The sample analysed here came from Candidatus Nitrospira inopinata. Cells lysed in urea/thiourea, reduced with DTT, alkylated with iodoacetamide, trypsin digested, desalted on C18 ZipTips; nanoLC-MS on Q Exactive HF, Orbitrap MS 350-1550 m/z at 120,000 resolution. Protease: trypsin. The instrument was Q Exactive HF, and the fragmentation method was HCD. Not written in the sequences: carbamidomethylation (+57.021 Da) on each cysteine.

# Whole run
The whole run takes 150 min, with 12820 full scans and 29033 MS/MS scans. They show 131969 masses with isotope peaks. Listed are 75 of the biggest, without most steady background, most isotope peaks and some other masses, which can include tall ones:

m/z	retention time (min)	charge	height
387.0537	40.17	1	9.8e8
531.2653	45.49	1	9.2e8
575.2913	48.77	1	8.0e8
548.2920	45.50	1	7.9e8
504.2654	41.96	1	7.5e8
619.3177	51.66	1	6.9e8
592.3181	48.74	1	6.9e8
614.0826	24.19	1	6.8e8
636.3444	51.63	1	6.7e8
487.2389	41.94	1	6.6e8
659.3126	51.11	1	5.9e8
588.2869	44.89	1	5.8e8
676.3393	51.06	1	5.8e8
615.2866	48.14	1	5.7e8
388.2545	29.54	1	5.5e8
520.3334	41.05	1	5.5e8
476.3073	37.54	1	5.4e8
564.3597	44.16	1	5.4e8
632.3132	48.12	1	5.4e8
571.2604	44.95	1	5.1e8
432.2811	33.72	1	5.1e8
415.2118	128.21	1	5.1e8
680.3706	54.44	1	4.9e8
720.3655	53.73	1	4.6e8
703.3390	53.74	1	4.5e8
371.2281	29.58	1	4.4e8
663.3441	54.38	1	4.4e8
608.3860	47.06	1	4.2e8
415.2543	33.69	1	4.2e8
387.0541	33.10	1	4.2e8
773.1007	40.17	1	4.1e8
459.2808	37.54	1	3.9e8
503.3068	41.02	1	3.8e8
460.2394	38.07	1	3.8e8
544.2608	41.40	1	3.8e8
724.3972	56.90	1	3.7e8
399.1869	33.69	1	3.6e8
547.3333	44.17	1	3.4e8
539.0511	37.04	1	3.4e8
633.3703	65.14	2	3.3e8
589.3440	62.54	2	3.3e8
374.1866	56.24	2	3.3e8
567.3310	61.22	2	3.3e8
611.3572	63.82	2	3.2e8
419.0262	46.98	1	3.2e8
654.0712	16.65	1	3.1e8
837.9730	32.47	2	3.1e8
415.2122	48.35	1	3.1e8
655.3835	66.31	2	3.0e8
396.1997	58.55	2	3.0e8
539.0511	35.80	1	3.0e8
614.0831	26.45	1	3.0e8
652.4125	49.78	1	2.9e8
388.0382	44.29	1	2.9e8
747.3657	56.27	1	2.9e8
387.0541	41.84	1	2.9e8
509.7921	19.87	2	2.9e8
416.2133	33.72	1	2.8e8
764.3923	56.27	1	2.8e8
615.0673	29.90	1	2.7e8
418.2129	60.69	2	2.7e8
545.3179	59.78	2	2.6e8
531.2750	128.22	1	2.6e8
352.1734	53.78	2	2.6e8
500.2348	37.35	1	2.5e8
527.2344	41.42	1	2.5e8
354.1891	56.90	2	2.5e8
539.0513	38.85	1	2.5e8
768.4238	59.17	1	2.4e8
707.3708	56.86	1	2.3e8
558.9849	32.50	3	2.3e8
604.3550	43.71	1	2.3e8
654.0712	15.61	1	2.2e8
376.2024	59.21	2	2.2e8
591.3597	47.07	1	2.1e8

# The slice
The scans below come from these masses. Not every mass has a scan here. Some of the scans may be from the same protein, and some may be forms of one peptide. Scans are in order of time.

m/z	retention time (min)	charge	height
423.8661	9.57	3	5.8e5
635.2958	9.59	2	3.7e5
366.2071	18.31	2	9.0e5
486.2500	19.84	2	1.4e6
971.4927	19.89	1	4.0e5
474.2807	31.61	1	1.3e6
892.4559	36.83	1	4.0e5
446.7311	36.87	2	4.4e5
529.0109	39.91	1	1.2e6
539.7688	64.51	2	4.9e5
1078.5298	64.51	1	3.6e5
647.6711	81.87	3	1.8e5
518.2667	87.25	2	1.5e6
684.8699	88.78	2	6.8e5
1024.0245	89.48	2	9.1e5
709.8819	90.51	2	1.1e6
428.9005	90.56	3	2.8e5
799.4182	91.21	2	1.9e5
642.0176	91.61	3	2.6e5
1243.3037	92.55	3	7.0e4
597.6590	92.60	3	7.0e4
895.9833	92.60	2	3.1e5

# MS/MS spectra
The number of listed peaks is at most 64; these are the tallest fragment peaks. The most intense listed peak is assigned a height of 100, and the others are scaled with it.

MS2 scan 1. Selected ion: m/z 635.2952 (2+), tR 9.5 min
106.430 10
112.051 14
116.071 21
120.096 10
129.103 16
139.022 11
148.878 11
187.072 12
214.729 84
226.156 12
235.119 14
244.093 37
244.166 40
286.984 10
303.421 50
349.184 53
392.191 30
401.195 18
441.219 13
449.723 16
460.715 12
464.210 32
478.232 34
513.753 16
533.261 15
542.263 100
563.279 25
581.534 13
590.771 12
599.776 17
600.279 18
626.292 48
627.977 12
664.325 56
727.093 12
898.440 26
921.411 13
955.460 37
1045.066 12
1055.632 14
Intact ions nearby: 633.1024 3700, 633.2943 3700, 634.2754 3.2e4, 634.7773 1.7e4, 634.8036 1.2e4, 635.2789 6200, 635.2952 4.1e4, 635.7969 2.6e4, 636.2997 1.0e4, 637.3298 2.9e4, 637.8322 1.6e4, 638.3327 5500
Putative peptide: ADGAGPHTVDSSR [99%]
Protein: Heme-binding protein (NITINOP_2709, A0A0S4KT87, Candidatus Nitrospira)
Ion assignments: y11^2 = 542.263, y6 = 664.325, y3 = 349.184, precursor-18^2 = 626.292, y9 = 955.460, b3 = 244.093, y9^2 = 478.232, y4 = 464.210, y7-18^2 = 392.191, y8 = 898.440, y5 = 563.279, y12^2 iso1 = 600.279, y7^2 = 401.195, y12^2 = 599.776, y8^2 = 449.723, y10^2 = 513.753, y11-18^2 = 533.261, internal PH = 235.119, b10 = 921.411, y12-18^2 = 590.771, b2 = 187.072

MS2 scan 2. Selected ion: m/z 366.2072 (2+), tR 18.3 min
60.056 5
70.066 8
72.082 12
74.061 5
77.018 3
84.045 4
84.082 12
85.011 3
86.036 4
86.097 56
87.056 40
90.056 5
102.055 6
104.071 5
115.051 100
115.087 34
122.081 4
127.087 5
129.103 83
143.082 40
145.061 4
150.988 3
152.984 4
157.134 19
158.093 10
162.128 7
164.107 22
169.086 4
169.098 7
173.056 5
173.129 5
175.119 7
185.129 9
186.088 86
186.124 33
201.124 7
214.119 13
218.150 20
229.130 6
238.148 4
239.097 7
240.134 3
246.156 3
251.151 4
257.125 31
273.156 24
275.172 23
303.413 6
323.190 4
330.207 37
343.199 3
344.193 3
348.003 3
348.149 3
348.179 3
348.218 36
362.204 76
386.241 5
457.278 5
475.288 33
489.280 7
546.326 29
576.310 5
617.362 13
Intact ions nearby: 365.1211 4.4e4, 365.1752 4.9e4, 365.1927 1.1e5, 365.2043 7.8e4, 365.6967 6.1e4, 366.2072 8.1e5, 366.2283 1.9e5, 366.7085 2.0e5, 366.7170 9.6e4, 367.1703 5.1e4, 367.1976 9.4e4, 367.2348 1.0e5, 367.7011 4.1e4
Putative peptide: TEAALAR [75%]
Protein: AmmeMemoRadiSam system protein B (NITINOP_2842, A0A0S4KZ04, Candidatus Nitrospira), if the peptide is right
Ion assignments: Imm-L/I = 86.097, y1-17 = 158.093, y1 = 175.119, y2-17 = 229.130, Imm-E = 102.055, a1 = 74.061, Imm-E-18 = 84.045, y2 = 246.156

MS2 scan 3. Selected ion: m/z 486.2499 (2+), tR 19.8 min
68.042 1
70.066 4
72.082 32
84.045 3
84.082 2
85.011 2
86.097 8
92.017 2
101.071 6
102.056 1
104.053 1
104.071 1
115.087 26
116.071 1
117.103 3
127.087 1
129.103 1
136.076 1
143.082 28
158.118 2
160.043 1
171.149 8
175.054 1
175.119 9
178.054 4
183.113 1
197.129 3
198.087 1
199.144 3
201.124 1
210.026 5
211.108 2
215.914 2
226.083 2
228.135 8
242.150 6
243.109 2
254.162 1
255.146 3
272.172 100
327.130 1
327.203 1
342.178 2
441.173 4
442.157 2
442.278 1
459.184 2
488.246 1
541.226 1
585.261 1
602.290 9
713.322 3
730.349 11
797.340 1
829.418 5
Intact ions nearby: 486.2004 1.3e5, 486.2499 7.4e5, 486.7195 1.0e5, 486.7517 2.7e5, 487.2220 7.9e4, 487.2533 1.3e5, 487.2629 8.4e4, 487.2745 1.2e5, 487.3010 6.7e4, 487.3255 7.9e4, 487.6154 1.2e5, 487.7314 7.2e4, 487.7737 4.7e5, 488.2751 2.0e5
Putative peptide: [Carbamyl]-VVQNTDPR [90%]
Protein: OmpA-like domain-containing protein (NITINOP_1832, A0A0S4KR14, Candidatus Nitrospira)
Ion assignments: y2 = 272.172, Imm-V = 72.082, b1 = 143.082, a1 = 115.087, y6 = 730.349, y5 = 602.290, y1 = 175.119, internal VQ = 228.135, b2 = 242.150, Imm-Q = 101.071, y7 = 829.418, Imm-P = 70.066, Imm-Q-17 = 84.045, y6-17 = 713.322, y2-17 = 255.146, internal QN = 243.109, internal VQN = 342.178, internal QNTD = 459.184, y5-17 = 585.261, y4 = 488.246, y2-18 = 254.162

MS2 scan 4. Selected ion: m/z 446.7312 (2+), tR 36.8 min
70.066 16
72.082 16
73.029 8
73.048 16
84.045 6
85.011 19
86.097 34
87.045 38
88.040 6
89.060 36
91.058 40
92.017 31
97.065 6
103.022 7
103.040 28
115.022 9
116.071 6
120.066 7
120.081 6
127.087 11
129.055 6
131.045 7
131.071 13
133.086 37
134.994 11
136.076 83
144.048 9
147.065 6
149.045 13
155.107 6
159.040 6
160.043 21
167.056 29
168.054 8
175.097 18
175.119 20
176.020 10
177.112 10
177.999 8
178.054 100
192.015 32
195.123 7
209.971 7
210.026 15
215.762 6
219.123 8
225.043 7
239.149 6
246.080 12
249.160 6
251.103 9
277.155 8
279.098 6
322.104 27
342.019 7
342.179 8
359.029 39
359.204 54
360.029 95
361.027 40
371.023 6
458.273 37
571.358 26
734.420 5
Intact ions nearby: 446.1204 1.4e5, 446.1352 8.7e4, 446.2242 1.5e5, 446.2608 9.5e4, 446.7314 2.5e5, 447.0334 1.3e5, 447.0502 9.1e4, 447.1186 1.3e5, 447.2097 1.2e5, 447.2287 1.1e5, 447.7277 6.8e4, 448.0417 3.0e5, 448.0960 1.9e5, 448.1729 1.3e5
Putative peptide: [Carbamyl]-DYLVPSR [85%]
Protein: Aspartate--tRNA(Asp/Asn) ligase (aspS, A0A0S4KS06, Candidatus Nitrospira)
Ion assignments: Imm-Y = 136.076, y3 = 359.204, y4 = 458.273, Imm-L/I = 86.097, b2 = 322.104, y5 = 571.358, y1 = 175.119, Imm-P = 70.066, Imm-V = 72.082, y3-17 = 342.179, a1 = 131.045, Imm-D = 88.040, b1 = 159.040, y6 = 734.420

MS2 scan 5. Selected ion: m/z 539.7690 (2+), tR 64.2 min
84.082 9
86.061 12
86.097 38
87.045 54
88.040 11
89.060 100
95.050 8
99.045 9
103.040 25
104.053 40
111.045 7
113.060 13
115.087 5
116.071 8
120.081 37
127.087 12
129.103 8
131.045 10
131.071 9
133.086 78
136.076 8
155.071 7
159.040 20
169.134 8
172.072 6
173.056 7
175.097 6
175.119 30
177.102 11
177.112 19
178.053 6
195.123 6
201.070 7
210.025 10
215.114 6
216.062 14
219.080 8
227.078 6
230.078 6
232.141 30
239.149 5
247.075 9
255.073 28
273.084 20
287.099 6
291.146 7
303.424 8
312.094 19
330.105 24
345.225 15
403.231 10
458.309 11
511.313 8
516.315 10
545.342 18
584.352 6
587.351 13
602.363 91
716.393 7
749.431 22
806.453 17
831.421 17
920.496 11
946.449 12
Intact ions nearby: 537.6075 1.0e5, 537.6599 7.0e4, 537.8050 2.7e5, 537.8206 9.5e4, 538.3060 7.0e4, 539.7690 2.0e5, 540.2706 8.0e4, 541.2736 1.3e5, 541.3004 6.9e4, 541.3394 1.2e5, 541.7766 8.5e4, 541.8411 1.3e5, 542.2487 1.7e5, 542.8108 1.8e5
Putative peptide: [Carbamyl]-DGGGFGSIIGR [90%]
Protein: fructose-bisphosphate aldolase (fbaB, A0A0S4KUF4, Candidatus Nitrospira)
Ion assignments: y6 = 602.363, Imm-L/I = 86.097, Imm-F = 120.081, y1 = 175.119, y2 = 232.141, b3-18 = 255.073, b4 = 330.105, y7 = 749.431, b3 = 273.084, b1 = 159.040, b4-18 = 312.094, y5 = 545.342, y8 = 806.453, y3 = 345.225, b2 = 216.062, y10 = 920.496, Imm-D = 88.040, y4 = 458.309, a1 = 131.045, y2-17 = 215.114, y6-18 = 584.352, internal GGG = 172.072

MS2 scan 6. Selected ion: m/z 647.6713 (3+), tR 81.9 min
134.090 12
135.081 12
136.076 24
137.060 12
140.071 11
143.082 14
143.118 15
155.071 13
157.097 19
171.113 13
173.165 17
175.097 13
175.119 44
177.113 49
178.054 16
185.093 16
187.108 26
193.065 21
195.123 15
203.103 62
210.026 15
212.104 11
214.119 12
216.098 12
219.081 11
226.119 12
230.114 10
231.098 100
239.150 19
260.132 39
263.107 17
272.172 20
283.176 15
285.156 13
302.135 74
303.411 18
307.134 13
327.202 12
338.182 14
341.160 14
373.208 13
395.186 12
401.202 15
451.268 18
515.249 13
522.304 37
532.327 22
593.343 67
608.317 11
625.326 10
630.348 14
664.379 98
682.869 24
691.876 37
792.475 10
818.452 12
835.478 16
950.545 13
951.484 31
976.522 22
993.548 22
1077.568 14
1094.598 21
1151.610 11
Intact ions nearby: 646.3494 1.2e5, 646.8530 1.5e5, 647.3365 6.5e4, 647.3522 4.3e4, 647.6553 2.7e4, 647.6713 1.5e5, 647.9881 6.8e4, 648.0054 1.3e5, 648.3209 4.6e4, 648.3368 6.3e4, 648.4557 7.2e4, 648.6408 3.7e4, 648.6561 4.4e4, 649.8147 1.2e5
Putative peptide: VAPGDGRDVIVERGGTADR selected as M+1 [35%]; LGTESESLHQMRVAARR [5%]
The fragments do not clearly separate these candidates.
Protein: Haemolysin-type calcium binding-related domain-containing protein (NITINOP_3208, A0A0S4L0L0, Candidatus Nitrospira), if the peptide is right
Ion assignments, assuming the first: y1 = 175.119, y5^2 = 260.132, b13^2 = 682.869, a2 = 143.118, b2 = 171.113

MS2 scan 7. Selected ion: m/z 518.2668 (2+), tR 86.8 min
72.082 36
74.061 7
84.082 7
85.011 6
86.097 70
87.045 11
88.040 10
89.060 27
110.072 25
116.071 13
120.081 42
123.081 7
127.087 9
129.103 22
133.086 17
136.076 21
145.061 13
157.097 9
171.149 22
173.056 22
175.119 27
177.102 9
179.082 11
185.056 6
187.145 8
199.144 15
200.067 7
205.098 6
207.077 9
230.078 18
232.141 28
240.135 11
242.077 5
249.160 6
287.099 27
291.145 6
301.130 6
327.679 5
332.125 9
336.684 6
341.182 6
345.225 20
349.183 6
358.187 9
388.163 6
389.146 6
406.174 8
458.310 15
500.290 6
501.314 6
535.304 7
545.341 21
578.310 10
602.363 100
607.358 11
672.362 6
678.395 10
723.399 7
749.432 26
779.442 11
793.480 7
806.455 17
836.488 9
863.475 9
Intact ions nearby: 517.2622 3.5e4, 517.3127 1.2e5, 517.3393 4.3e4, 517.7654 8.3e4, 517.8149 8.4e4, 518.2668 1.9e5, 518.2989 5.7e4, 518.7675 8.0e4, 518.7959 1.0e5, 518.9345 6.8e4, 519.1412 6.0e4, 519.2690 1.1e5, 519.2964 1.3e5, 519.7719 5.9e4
Against scan 5, the neutral mass is about 43.00 Da lighter. The peaks in common include scan 5's y1, y2, y3, y4, y5, y6, y7 and y8. Moved by the same mass: scan 5's b2 to 173.056, b3 to 230.078, b4 to 287.099.
Putative peptide: DGGGFGSIIGR [99%]
Protein: fructose-bisphosphate aldolase (fbaB, A0A0S4KUF4, Candidatus Nitrospira)
Ion assignments: y6 = 602.363, Imm-L/I = 86.097, Imm-F = 120.081, y2 = 232.141, b4 = 287.099, y1 = 175.119, y7 = 749.432, b2 = 173.056, y5 = 545.341, y3 = 345.225, b3 = 230.078, y8 = 806.455, y4 = 458.310, a2 = 145.061, a1 = 88.040, internal GF-28 = 177.102, y9 = 863.475, internal GF = 205.098

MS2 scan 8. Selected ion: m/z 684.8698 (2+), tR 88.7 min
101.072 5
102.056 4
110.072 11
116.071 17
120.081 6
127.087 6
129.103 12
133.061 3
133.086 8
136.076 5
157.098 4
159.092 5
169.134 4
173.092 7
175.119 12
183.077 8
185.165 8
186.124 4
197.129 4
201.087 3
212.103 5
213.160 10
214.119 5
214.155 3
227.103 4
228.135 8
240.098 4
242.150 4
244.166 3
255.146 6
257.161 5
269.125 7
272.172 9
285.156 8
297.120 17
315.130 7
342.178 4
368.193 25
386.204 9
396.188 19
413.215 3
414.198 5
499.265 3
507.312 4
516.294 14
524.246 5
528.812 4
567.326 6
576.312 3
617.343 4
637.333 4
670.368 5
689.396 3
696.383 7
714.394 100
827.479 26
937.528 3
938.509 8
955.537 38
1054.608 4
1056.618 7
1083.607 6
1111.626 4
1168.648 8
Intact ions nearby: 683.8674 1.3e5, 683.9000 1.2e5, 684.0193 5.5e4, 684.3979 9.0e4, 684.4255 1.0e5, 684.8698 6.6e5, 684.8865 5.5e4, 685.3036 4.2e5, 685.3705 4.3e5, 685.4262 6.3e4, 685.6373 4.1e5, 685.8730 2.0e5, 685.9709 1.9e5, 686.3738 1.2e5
Putative peptide: EAGGVQLPTPFPR [99%]
Protein: Aspartate--tRNA(Asp/Asn) ligase (aspS, A0A0S4KS06, Candidatus Nitrospira)
Ion assignments: y6 = 714.394, y8 = 955.537, y7 = 827.479, b5-18 = 396.188, b4-18 = 297.120, y4 = 516.294, y1 = 175.119, internal GV-28 = 129.103, y2 = 272.172, a5 = 386.204, y8-17 = 938.509, internal VQ = 228.135, y11 = 1168.648, internal GVQ = 285.156, b2-18 = 183.077, a2 = 173.092, y6-18 = 696.383, b4 = 315.130, y2-17 = 255.146, Imm-F = 120.081, b5 = 414.198, b6-18 = 524.246, internal GGV = 214.119, Imm-Q = 101.072, y9 = 1054.608, internal QL = 242.150, internal GGVQ = 342.178, internal GV = 157.098, b7-18 = 637.333, a1 = 102.056, y5 = 617.343, b3-18 = 240.098, y10 = 1111.626, y8-18 = 937.528, b2 = 201.087, y11-17^2 = 576.312, y4-17 = 499.265, internal QL-28 = 214.155

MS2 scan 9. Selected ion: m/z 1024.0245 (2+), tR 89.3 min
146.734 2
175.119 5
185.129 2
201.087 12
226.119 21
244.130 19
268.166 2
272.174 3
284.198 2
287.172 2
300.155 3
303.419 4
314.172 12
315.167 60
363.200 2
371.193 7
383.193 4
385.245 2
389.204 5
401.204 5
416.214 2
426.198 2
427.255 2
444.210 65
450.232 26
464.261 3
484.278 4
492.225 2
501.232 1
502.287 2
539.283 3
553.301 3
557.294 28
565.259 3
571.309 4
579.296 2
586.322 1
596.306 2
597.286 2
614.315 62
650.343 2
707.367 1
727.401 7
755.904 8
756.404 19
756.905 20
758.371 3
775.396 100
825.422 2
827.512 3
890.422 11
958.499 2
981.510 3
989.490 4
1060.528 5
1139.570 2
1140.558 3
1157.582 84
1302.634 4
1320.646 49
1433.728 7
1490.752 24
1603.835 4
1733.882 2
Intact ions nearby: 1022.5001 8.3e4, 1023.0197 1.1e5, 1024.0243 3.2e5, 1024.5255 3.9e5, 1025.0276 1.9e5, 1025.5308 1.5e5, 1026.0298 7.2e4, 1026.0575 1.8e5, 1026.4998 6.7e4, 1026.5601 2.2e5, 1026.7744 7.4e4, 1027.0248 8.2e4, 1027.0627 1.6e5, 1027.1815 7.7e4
Putative peptide: [Carbamyl]-SLAELGIYPAVDPLDSTSR [90%]
Protein: ATP synthase subunit beta (atpD, A0A0S4KNY5, Candidatus Nitrospira)
Ion assignments: y7 = 775.396, y11 = 1157.582, b4 = 444.210, b6 = 614.315, b3 = 315.167, y12 = 1320.646, b5 = 557.294, y4 = 450.232, y14 = 1490.752, b2-18 = 226.119, b2 = 244.130, internal AE = 201.087, internal LAE = 314.172, y8 = 890.422, y13 = 1433.728, b7 = 727.401, internal AELG = 371.193, y10 = 1060.528, y1 = 175.119, y9 = 989.490, y12-18 = 1302.634, internal PAVD = 383.193, y15 = 1603.835, y11-17 = 1140.558, y7-17 = 758.371, y5 = 565.259, b5-18 = 539.283, internal ELG = 300.155, b4-18 = 426.198, y11^2 = 579.296, internal LGI = 284.198, y11-18 = 1139.570, internal LA = 185.129, a3 = 287.172, b6-18 = 596.306, a4 = 416.214, internal LAEL = 427.255, y3 = 363.200, internal PAV = 268.166, a6 = 586.322

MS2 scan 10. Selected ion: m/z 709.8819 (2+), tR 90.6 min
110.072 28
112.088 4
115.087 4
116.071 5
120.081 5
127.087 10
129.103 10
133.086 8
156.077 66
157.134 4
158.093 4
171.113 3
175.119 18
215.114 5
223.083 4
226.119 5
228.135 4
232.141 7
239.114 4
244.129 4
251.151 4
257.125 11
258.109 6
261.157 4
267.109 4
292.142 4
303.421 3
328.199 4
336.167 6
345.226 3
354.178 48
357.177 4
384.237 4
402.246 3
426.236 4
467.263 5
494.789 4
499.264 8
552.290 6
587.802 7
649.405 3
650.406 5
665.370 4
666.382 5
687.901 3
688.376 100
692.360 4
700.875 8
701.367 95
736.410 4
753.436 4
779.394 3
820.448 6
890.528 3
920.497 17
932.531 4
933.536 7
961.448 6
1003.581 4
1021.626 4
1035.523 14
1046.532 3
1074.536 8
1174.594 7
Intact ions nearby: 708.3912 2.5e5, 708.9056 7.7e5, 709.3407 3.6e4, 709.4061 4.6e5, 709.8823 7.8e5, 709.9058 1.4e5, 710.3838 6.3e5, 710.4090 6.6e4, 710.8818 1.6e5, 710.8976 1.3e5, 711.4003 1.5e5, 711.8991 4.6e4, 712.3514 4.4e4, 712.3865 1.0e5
Relative to scan 5, this peptide measures about 340.23 Da heavier. Shared peaks include scan 5's y1, y2, y3 and y10. Shifted by that mass: scan 5's b1 to 499.264 (b4 here).
Putative peptide: [Carbamyl]-AIRDGGGFGSIIGR [80%]
Protein: fructose-bisphosphate aldolase (fbaB, A0A0S4KUF4, Candidatus Nitrospira), if the peptide is right
Ion assignments: precursor-17^2 = 701.367, y1 = 175.119, y10 = 920.497, y11 = 1035.523, b4 = 499.264, precursor-18^2 = 700.875, b11 = 1074.536, y2 = 232.141, y12-17 = 1174.594, y12-17^2 = 587.802, b10 = 961.448, Imm-F = 120.081, y2-17 = 215.114, y1-17 = 158.093, b3 = 384.237, y3-17 = 328.199, Imm-R-17 = 112.088, b2 = 228.135, y3 = 345.226

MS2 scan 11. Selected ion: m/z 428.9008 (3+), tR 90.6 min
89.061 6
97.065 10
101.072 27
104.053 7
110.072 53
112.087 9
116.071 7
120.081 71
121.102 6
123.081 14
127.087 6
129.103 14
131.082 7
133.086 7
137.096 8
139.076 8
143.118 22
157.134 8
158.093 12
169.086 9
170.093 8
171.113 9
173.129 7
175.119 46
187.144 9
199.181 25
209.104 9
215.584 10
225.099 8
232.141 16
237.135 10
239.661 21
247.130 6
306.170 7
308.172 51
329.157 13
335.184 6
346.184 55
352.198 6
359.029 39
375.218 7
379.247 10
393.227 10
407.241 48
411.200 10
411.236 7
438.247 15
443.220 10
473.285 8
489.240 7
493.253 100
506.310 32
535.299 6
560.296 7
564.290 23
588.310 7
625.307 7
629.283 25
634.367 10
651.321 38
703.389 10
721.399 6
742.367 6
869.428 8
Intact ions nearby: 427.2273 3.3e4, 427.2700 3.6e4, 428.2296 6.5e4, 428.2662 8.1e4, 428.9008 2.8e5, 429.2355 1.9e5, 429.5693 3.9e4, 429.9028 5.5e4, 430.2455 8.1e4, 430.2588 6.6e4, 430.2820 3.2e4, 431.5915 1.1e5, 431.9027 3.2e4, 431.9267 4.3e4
Putative peptide: VAHVVQSAFNGR [99%]
Protein: fructose-bisphosphate aldolase (fbaB, A0A0S4KUF4, Candidatus Nitrospira)
Ion assignments: y4 = 493.253, Imm-F = 120.081, y3 = 346.184, Imm-H = 110.072, b3 = 308.172, b4 = 407.241, y1 = 175.119, y6 = 651.321, b5 = 506.310, Imm-Q = 101.072, y5 = 564.290, a2 = 143.118, y2 = 232.141, y3-17 = 329.157, y1-17 = 158.093, internal HV = 237.135, b6 = 634.367, b7-18 = 703.389, a4 = 379.247, internal AH = 209.104, b2 = 171.113, Imm-R-17 = 112.087, b7-18^2 = 352.198, b7 = 721.399, y4^2 = 247.130

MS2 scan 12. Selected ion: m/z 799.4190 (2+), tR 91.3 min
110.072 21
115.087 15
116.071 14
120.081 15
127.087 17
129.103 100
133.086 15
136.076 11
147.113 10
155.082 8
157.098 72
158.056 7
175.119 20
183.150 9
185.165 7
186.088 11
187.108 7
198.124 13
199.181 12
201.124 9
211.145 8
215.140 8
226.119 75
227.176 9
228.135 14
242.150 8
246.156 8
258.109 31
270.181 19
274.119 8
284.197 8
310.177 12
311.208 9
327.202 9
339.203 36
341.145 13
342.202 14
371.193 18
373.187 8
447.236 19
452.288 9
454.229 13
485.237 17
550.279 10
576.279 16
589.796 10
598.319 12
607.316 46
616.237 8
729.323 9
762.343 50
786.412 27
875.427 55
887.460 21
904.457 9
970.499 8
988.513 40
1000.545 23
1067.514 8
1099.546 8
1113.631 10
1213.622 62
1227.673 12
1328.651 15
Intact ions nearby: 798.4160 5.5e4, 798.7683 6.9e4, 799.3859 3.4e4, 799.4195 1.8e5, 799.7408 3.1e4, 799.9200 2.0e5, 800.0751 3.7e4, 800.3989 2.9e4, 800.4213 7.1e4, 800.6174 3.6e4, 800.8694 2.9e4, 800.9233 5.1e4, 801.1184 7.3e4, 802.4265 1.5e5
Putative peptide: [Carbamyl]-ILDPQIIGEEHYK [90%]
Protein: ATP synthase subunit beta (atpD, A0A0S4KNY5, Candidatus Nitrospira)
Ion assignments: a1 = 129.103, internal PQ = 226.119, b1 = 157.098, y10 = 1213.622, y7 = 875.427, y6 = 762.343, y10^2 = 607.316, y8 = 988.513, internal PQI = 339.203, Imm-H = 110.072, b2 = 270.181, y3 = 447.236, y4 = 576.279, y11 = 1328.651, internal PQ-28 = 198.124, internal LDPQ = 454.229, internal DPQ = 341.145, internal II-28 = 199.181, y2 = 310.177, Imm-Y = 136.076, y1 = 147.113, y9-17^2 = 550.279, internal II = 227.176, internal PQII = 452.288, internal IIG = 284.197, y8-18 = 970.499, y9-17 = 1099.546, internal QI = 242.150

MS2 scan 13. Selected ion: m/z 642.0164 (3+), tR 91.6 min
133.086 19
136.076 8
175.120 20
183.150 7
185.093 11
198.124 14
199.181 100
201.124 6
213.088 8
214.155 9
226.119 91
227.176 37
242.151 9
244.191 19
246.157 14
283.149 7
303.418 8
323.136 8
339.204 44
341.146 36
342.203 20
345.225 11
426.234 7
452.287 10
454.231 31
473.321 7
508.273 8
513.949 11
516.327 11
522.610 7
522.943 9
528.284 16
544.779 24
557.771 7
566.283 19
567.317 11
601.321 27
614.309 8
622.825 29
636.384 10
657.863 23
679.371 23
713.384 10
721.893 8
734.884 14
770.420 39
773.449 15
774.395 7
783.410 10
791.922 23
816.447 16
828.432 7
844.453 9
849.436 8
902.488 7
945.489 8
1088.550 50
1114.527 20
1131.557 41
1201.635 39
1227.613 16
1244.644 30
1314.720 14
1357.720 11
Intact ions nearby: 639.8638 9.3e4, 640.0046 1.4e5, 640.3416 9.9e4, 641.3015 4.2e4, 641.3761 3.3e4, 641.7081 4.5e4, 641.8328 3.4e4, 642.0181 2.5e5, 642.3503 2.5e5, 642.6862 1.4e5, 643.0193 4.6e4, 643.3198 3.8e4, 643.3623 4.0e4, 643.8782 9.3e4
Putative peptide: no peptide assigned

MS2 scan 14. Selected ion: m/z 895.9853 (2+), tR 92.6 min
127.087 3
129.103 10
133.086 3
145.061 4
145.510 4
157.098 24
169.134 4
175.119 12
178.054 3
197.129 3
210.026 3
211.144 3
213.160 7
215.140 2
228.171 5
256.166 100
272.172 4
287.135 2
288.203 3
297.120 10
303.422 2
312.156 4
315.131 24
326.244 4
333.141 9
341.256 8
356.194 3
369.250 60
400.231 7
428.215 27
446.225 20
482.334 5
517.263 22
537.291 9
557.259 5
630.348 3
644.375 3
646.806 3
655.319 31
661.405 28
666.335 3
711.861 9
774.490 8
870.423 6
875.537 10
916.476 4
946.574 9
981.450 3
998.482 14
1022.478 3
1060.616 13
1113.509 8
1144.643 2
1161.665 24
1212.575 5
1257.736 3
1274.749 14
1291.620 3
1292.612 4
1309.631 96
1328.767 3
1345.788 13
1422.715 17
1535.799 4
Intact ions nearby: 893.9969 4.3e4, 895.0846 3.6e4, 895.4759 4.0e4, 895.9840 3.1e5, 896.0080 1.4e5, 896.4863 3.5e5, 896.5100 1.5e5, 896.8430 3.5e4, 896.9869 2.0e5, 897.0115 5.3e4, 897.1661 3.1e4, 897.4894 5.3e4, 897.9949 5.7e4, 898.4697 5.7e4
Putative peptide: [Carbamyl]-LVILPVDQGFEHGPAR [90%]
Protein: fructose-bisphosphate aldolase (fbaB, A0A0S4KUF4, Candidatus Nitrospira)
Ion assignments: b2 = 256.166, y12 = 1309.631, b3 = 369.250, y12^2 = 655.319, b1 = 157.098, y13 = 1422.715, y9 = 998.482, y1 = 175.119, a1 = 129.103, y5 = 537.291, y13^2 = 711.861, y10 = 1113.509, a3 = 341.256, y4 = 400.231, internal VI = 213.160, y8 = 870.423, y11 = 1212.575, a2 = 228.171, b4 = 482.334, y10^2 = 557.259, y14 = 1535.799, internal VIL = 326.244, internal PVD = 312.156, y12-17 = 1292.612, internal PV-28 = 169.134, y12-18 = 1291.620, y9-17 = 981.450, y6 = 666.335, internal PV = 197.129, internal LP = 211.144, y12-17^2 = 646.806

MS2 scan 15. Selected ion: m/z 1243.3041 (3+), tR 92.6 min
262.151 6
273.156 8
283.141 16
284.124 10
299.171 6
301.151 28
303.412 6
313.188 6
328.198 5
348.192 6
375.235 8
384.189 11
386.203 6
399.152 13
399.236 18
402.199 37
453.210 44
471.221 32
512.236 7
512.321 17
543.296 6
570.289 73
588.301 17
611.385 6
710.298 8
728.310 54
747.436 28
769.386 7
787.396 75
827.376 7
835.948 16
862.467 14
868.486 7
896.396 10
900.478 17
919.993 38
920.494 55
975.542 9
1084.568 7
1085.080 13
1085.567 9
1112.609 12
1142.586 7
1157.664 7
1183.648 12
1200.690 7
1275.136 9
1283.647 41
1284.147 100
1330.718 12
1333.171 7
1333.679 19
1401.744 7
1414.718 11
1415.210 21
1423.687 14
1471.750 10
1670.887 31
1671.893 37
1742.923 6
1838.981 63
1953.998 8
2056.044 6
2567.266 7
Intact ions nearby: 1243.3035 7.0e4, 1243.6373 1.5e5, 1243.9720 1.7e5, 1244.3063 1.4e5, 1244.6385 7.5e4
Putative peptide: [Carbamyl]-GSITSVQAIYVPADDLTDPAPATAFAHLDATTVLSR [90%]
Protein: ATP synthase subunit beta (atpD, A0A0S4KNY5, Candidatus Nitrospira)
Ion assignments: y25^2 iso1 = 1284.147, b8 = 787.396, b6-18 = 570.289, y18 = 1838.981, y18^2 iso1 = 920.494, y25^2 = 1283.647, y18^2 = 919.993, b4 = 402.199, y16 iso1 = 1671.893, b5-18 = 471.221, y16 = 1670.887, b3 = 301.151, y7 = 747.436, y27^2 iso1 = 1415.210, y26^2 iso1 = 1333.679, b9 = 900.478, b6 = 588.301, b3-18 = 283.141, y16^2 = 835.948, y8 = 862.467, internal PADD = 399.152, y10 = 1112.609, y11 = 1183.648, b13 = 1330.718, y27^2 = 1414.718, b4-18 = 384.189, internal PAD = 284.124, y25-17^2 = 1275.136, y9 = 975.542, y3 = 375.235, y19 = 1953.998, a3 = 273.156, b8-18 = 769.386, y13 = 1401.744, internal PADDL = 512.236, y21^2 = 1084.568, y26^2 = 1333.171, internal QAI = 313.188, internal VQA = 299.171, internal SVQA = 386.203, y2 = 262.151, internal AIY = 348.192

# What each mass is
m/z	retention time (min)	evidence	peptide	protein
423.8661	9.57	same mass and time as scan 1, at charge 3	ADGAGPHTVDSSR	Heme-binding protein (A0A0S4KT87)
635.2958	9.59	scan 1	ADGAGPHTVDSSR	Heme-binding protein (A0A0S4KT87)
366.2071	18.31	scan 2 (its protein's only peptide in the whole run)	TEAALAR (uncertain)	AmmeMemoRadiSam system protein B (A0A0S4KZ04), if the peptide is right (rests on one peptide)
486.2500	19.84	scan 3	[Carbamyl]-VVQNTDPR	OmpA-like domain-containing protein (A0A0S4KR14)
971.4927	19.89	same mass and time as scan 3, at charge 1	[Carbamyl]-VVQNTDPR	OmpA-like domain-containing protein (A0A0S4KR14)
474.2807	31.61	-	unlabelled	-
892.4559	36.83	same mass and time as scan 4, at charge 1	[Carbamyl]-DYLVPSR	aspS
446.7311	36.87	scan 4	[Carbamyl]-DYLVPSR	aspS
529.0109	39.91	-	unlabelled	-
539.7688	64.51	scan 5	[Carbamyl]-DGGGFGSIIGR	fbaB
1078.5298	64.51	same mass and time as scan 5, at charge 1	[Carbamyl]-DGGGFGSIIGR	fbaB
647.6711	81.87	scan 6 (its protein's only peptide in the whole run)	VAPGDGRDVIVERGGTADR selected as M+1 (only a guess)	Haemolysin-type calcium binding-related domain-containing protein (A0A0S4L0L0), if the peptide is right (rests on one peptide)
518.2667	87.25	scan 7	DGGGFGSIIGR	fbaB
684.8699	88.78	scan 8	EAGGVQLPTPFPR	aspS
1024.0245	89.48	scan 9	[Carbamyl]-SLAELGIYPAVDPLDSTSR	atpD
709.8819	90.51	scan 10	[Carbamyl]-AIRDGGGFGSIIGR (uncertain)	fbaB, if the peptide is right
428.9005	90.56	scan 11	VAHVVQSAFNGR	fbaB
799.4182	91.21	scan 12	[Carbamyl]-ILDPQIIGEEHYK	atpD
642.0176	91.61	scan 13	unlabelled	-
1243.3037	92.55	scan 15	[Carbamyl]-GSITSVQAIYVPADDLTDPAPATAFAHLDATTVLSR	atpD
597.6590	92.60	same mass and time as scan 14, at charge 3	[Carbamyl]-LVILPVDQGFEHGPAR	fbaB
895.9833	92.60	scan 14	[Carbamyl]-LVILPVDQGFEHGPAR	fbaB

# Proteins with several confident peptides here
- Scans 4 and 8: 2 peptides of Aspartate--tRNA(Asp/Asn) ligase (aspS, A0A0S4KS06, Candidatus Nitrospira). These scans cover residues 181-187 and 264-276 of its 588 residues.
- Scans 5, 7, 11 and 14: 3 peptides of fructose-bisphosphate aldolase (fbaB, A0A0S4KUF4, Candidatus Nitrospira). These scans cover residues 38-53, 235-246 and 271-281 of its 307 residues. Scan 10 may belong here too.
- Scans 9, 12 and 15: 3 peptides of ATP synthase subunit beta (atpD, A0A0S4KNY5, Candidatus Nitrospira). These scans cover residues 305-372 of its 480 residues.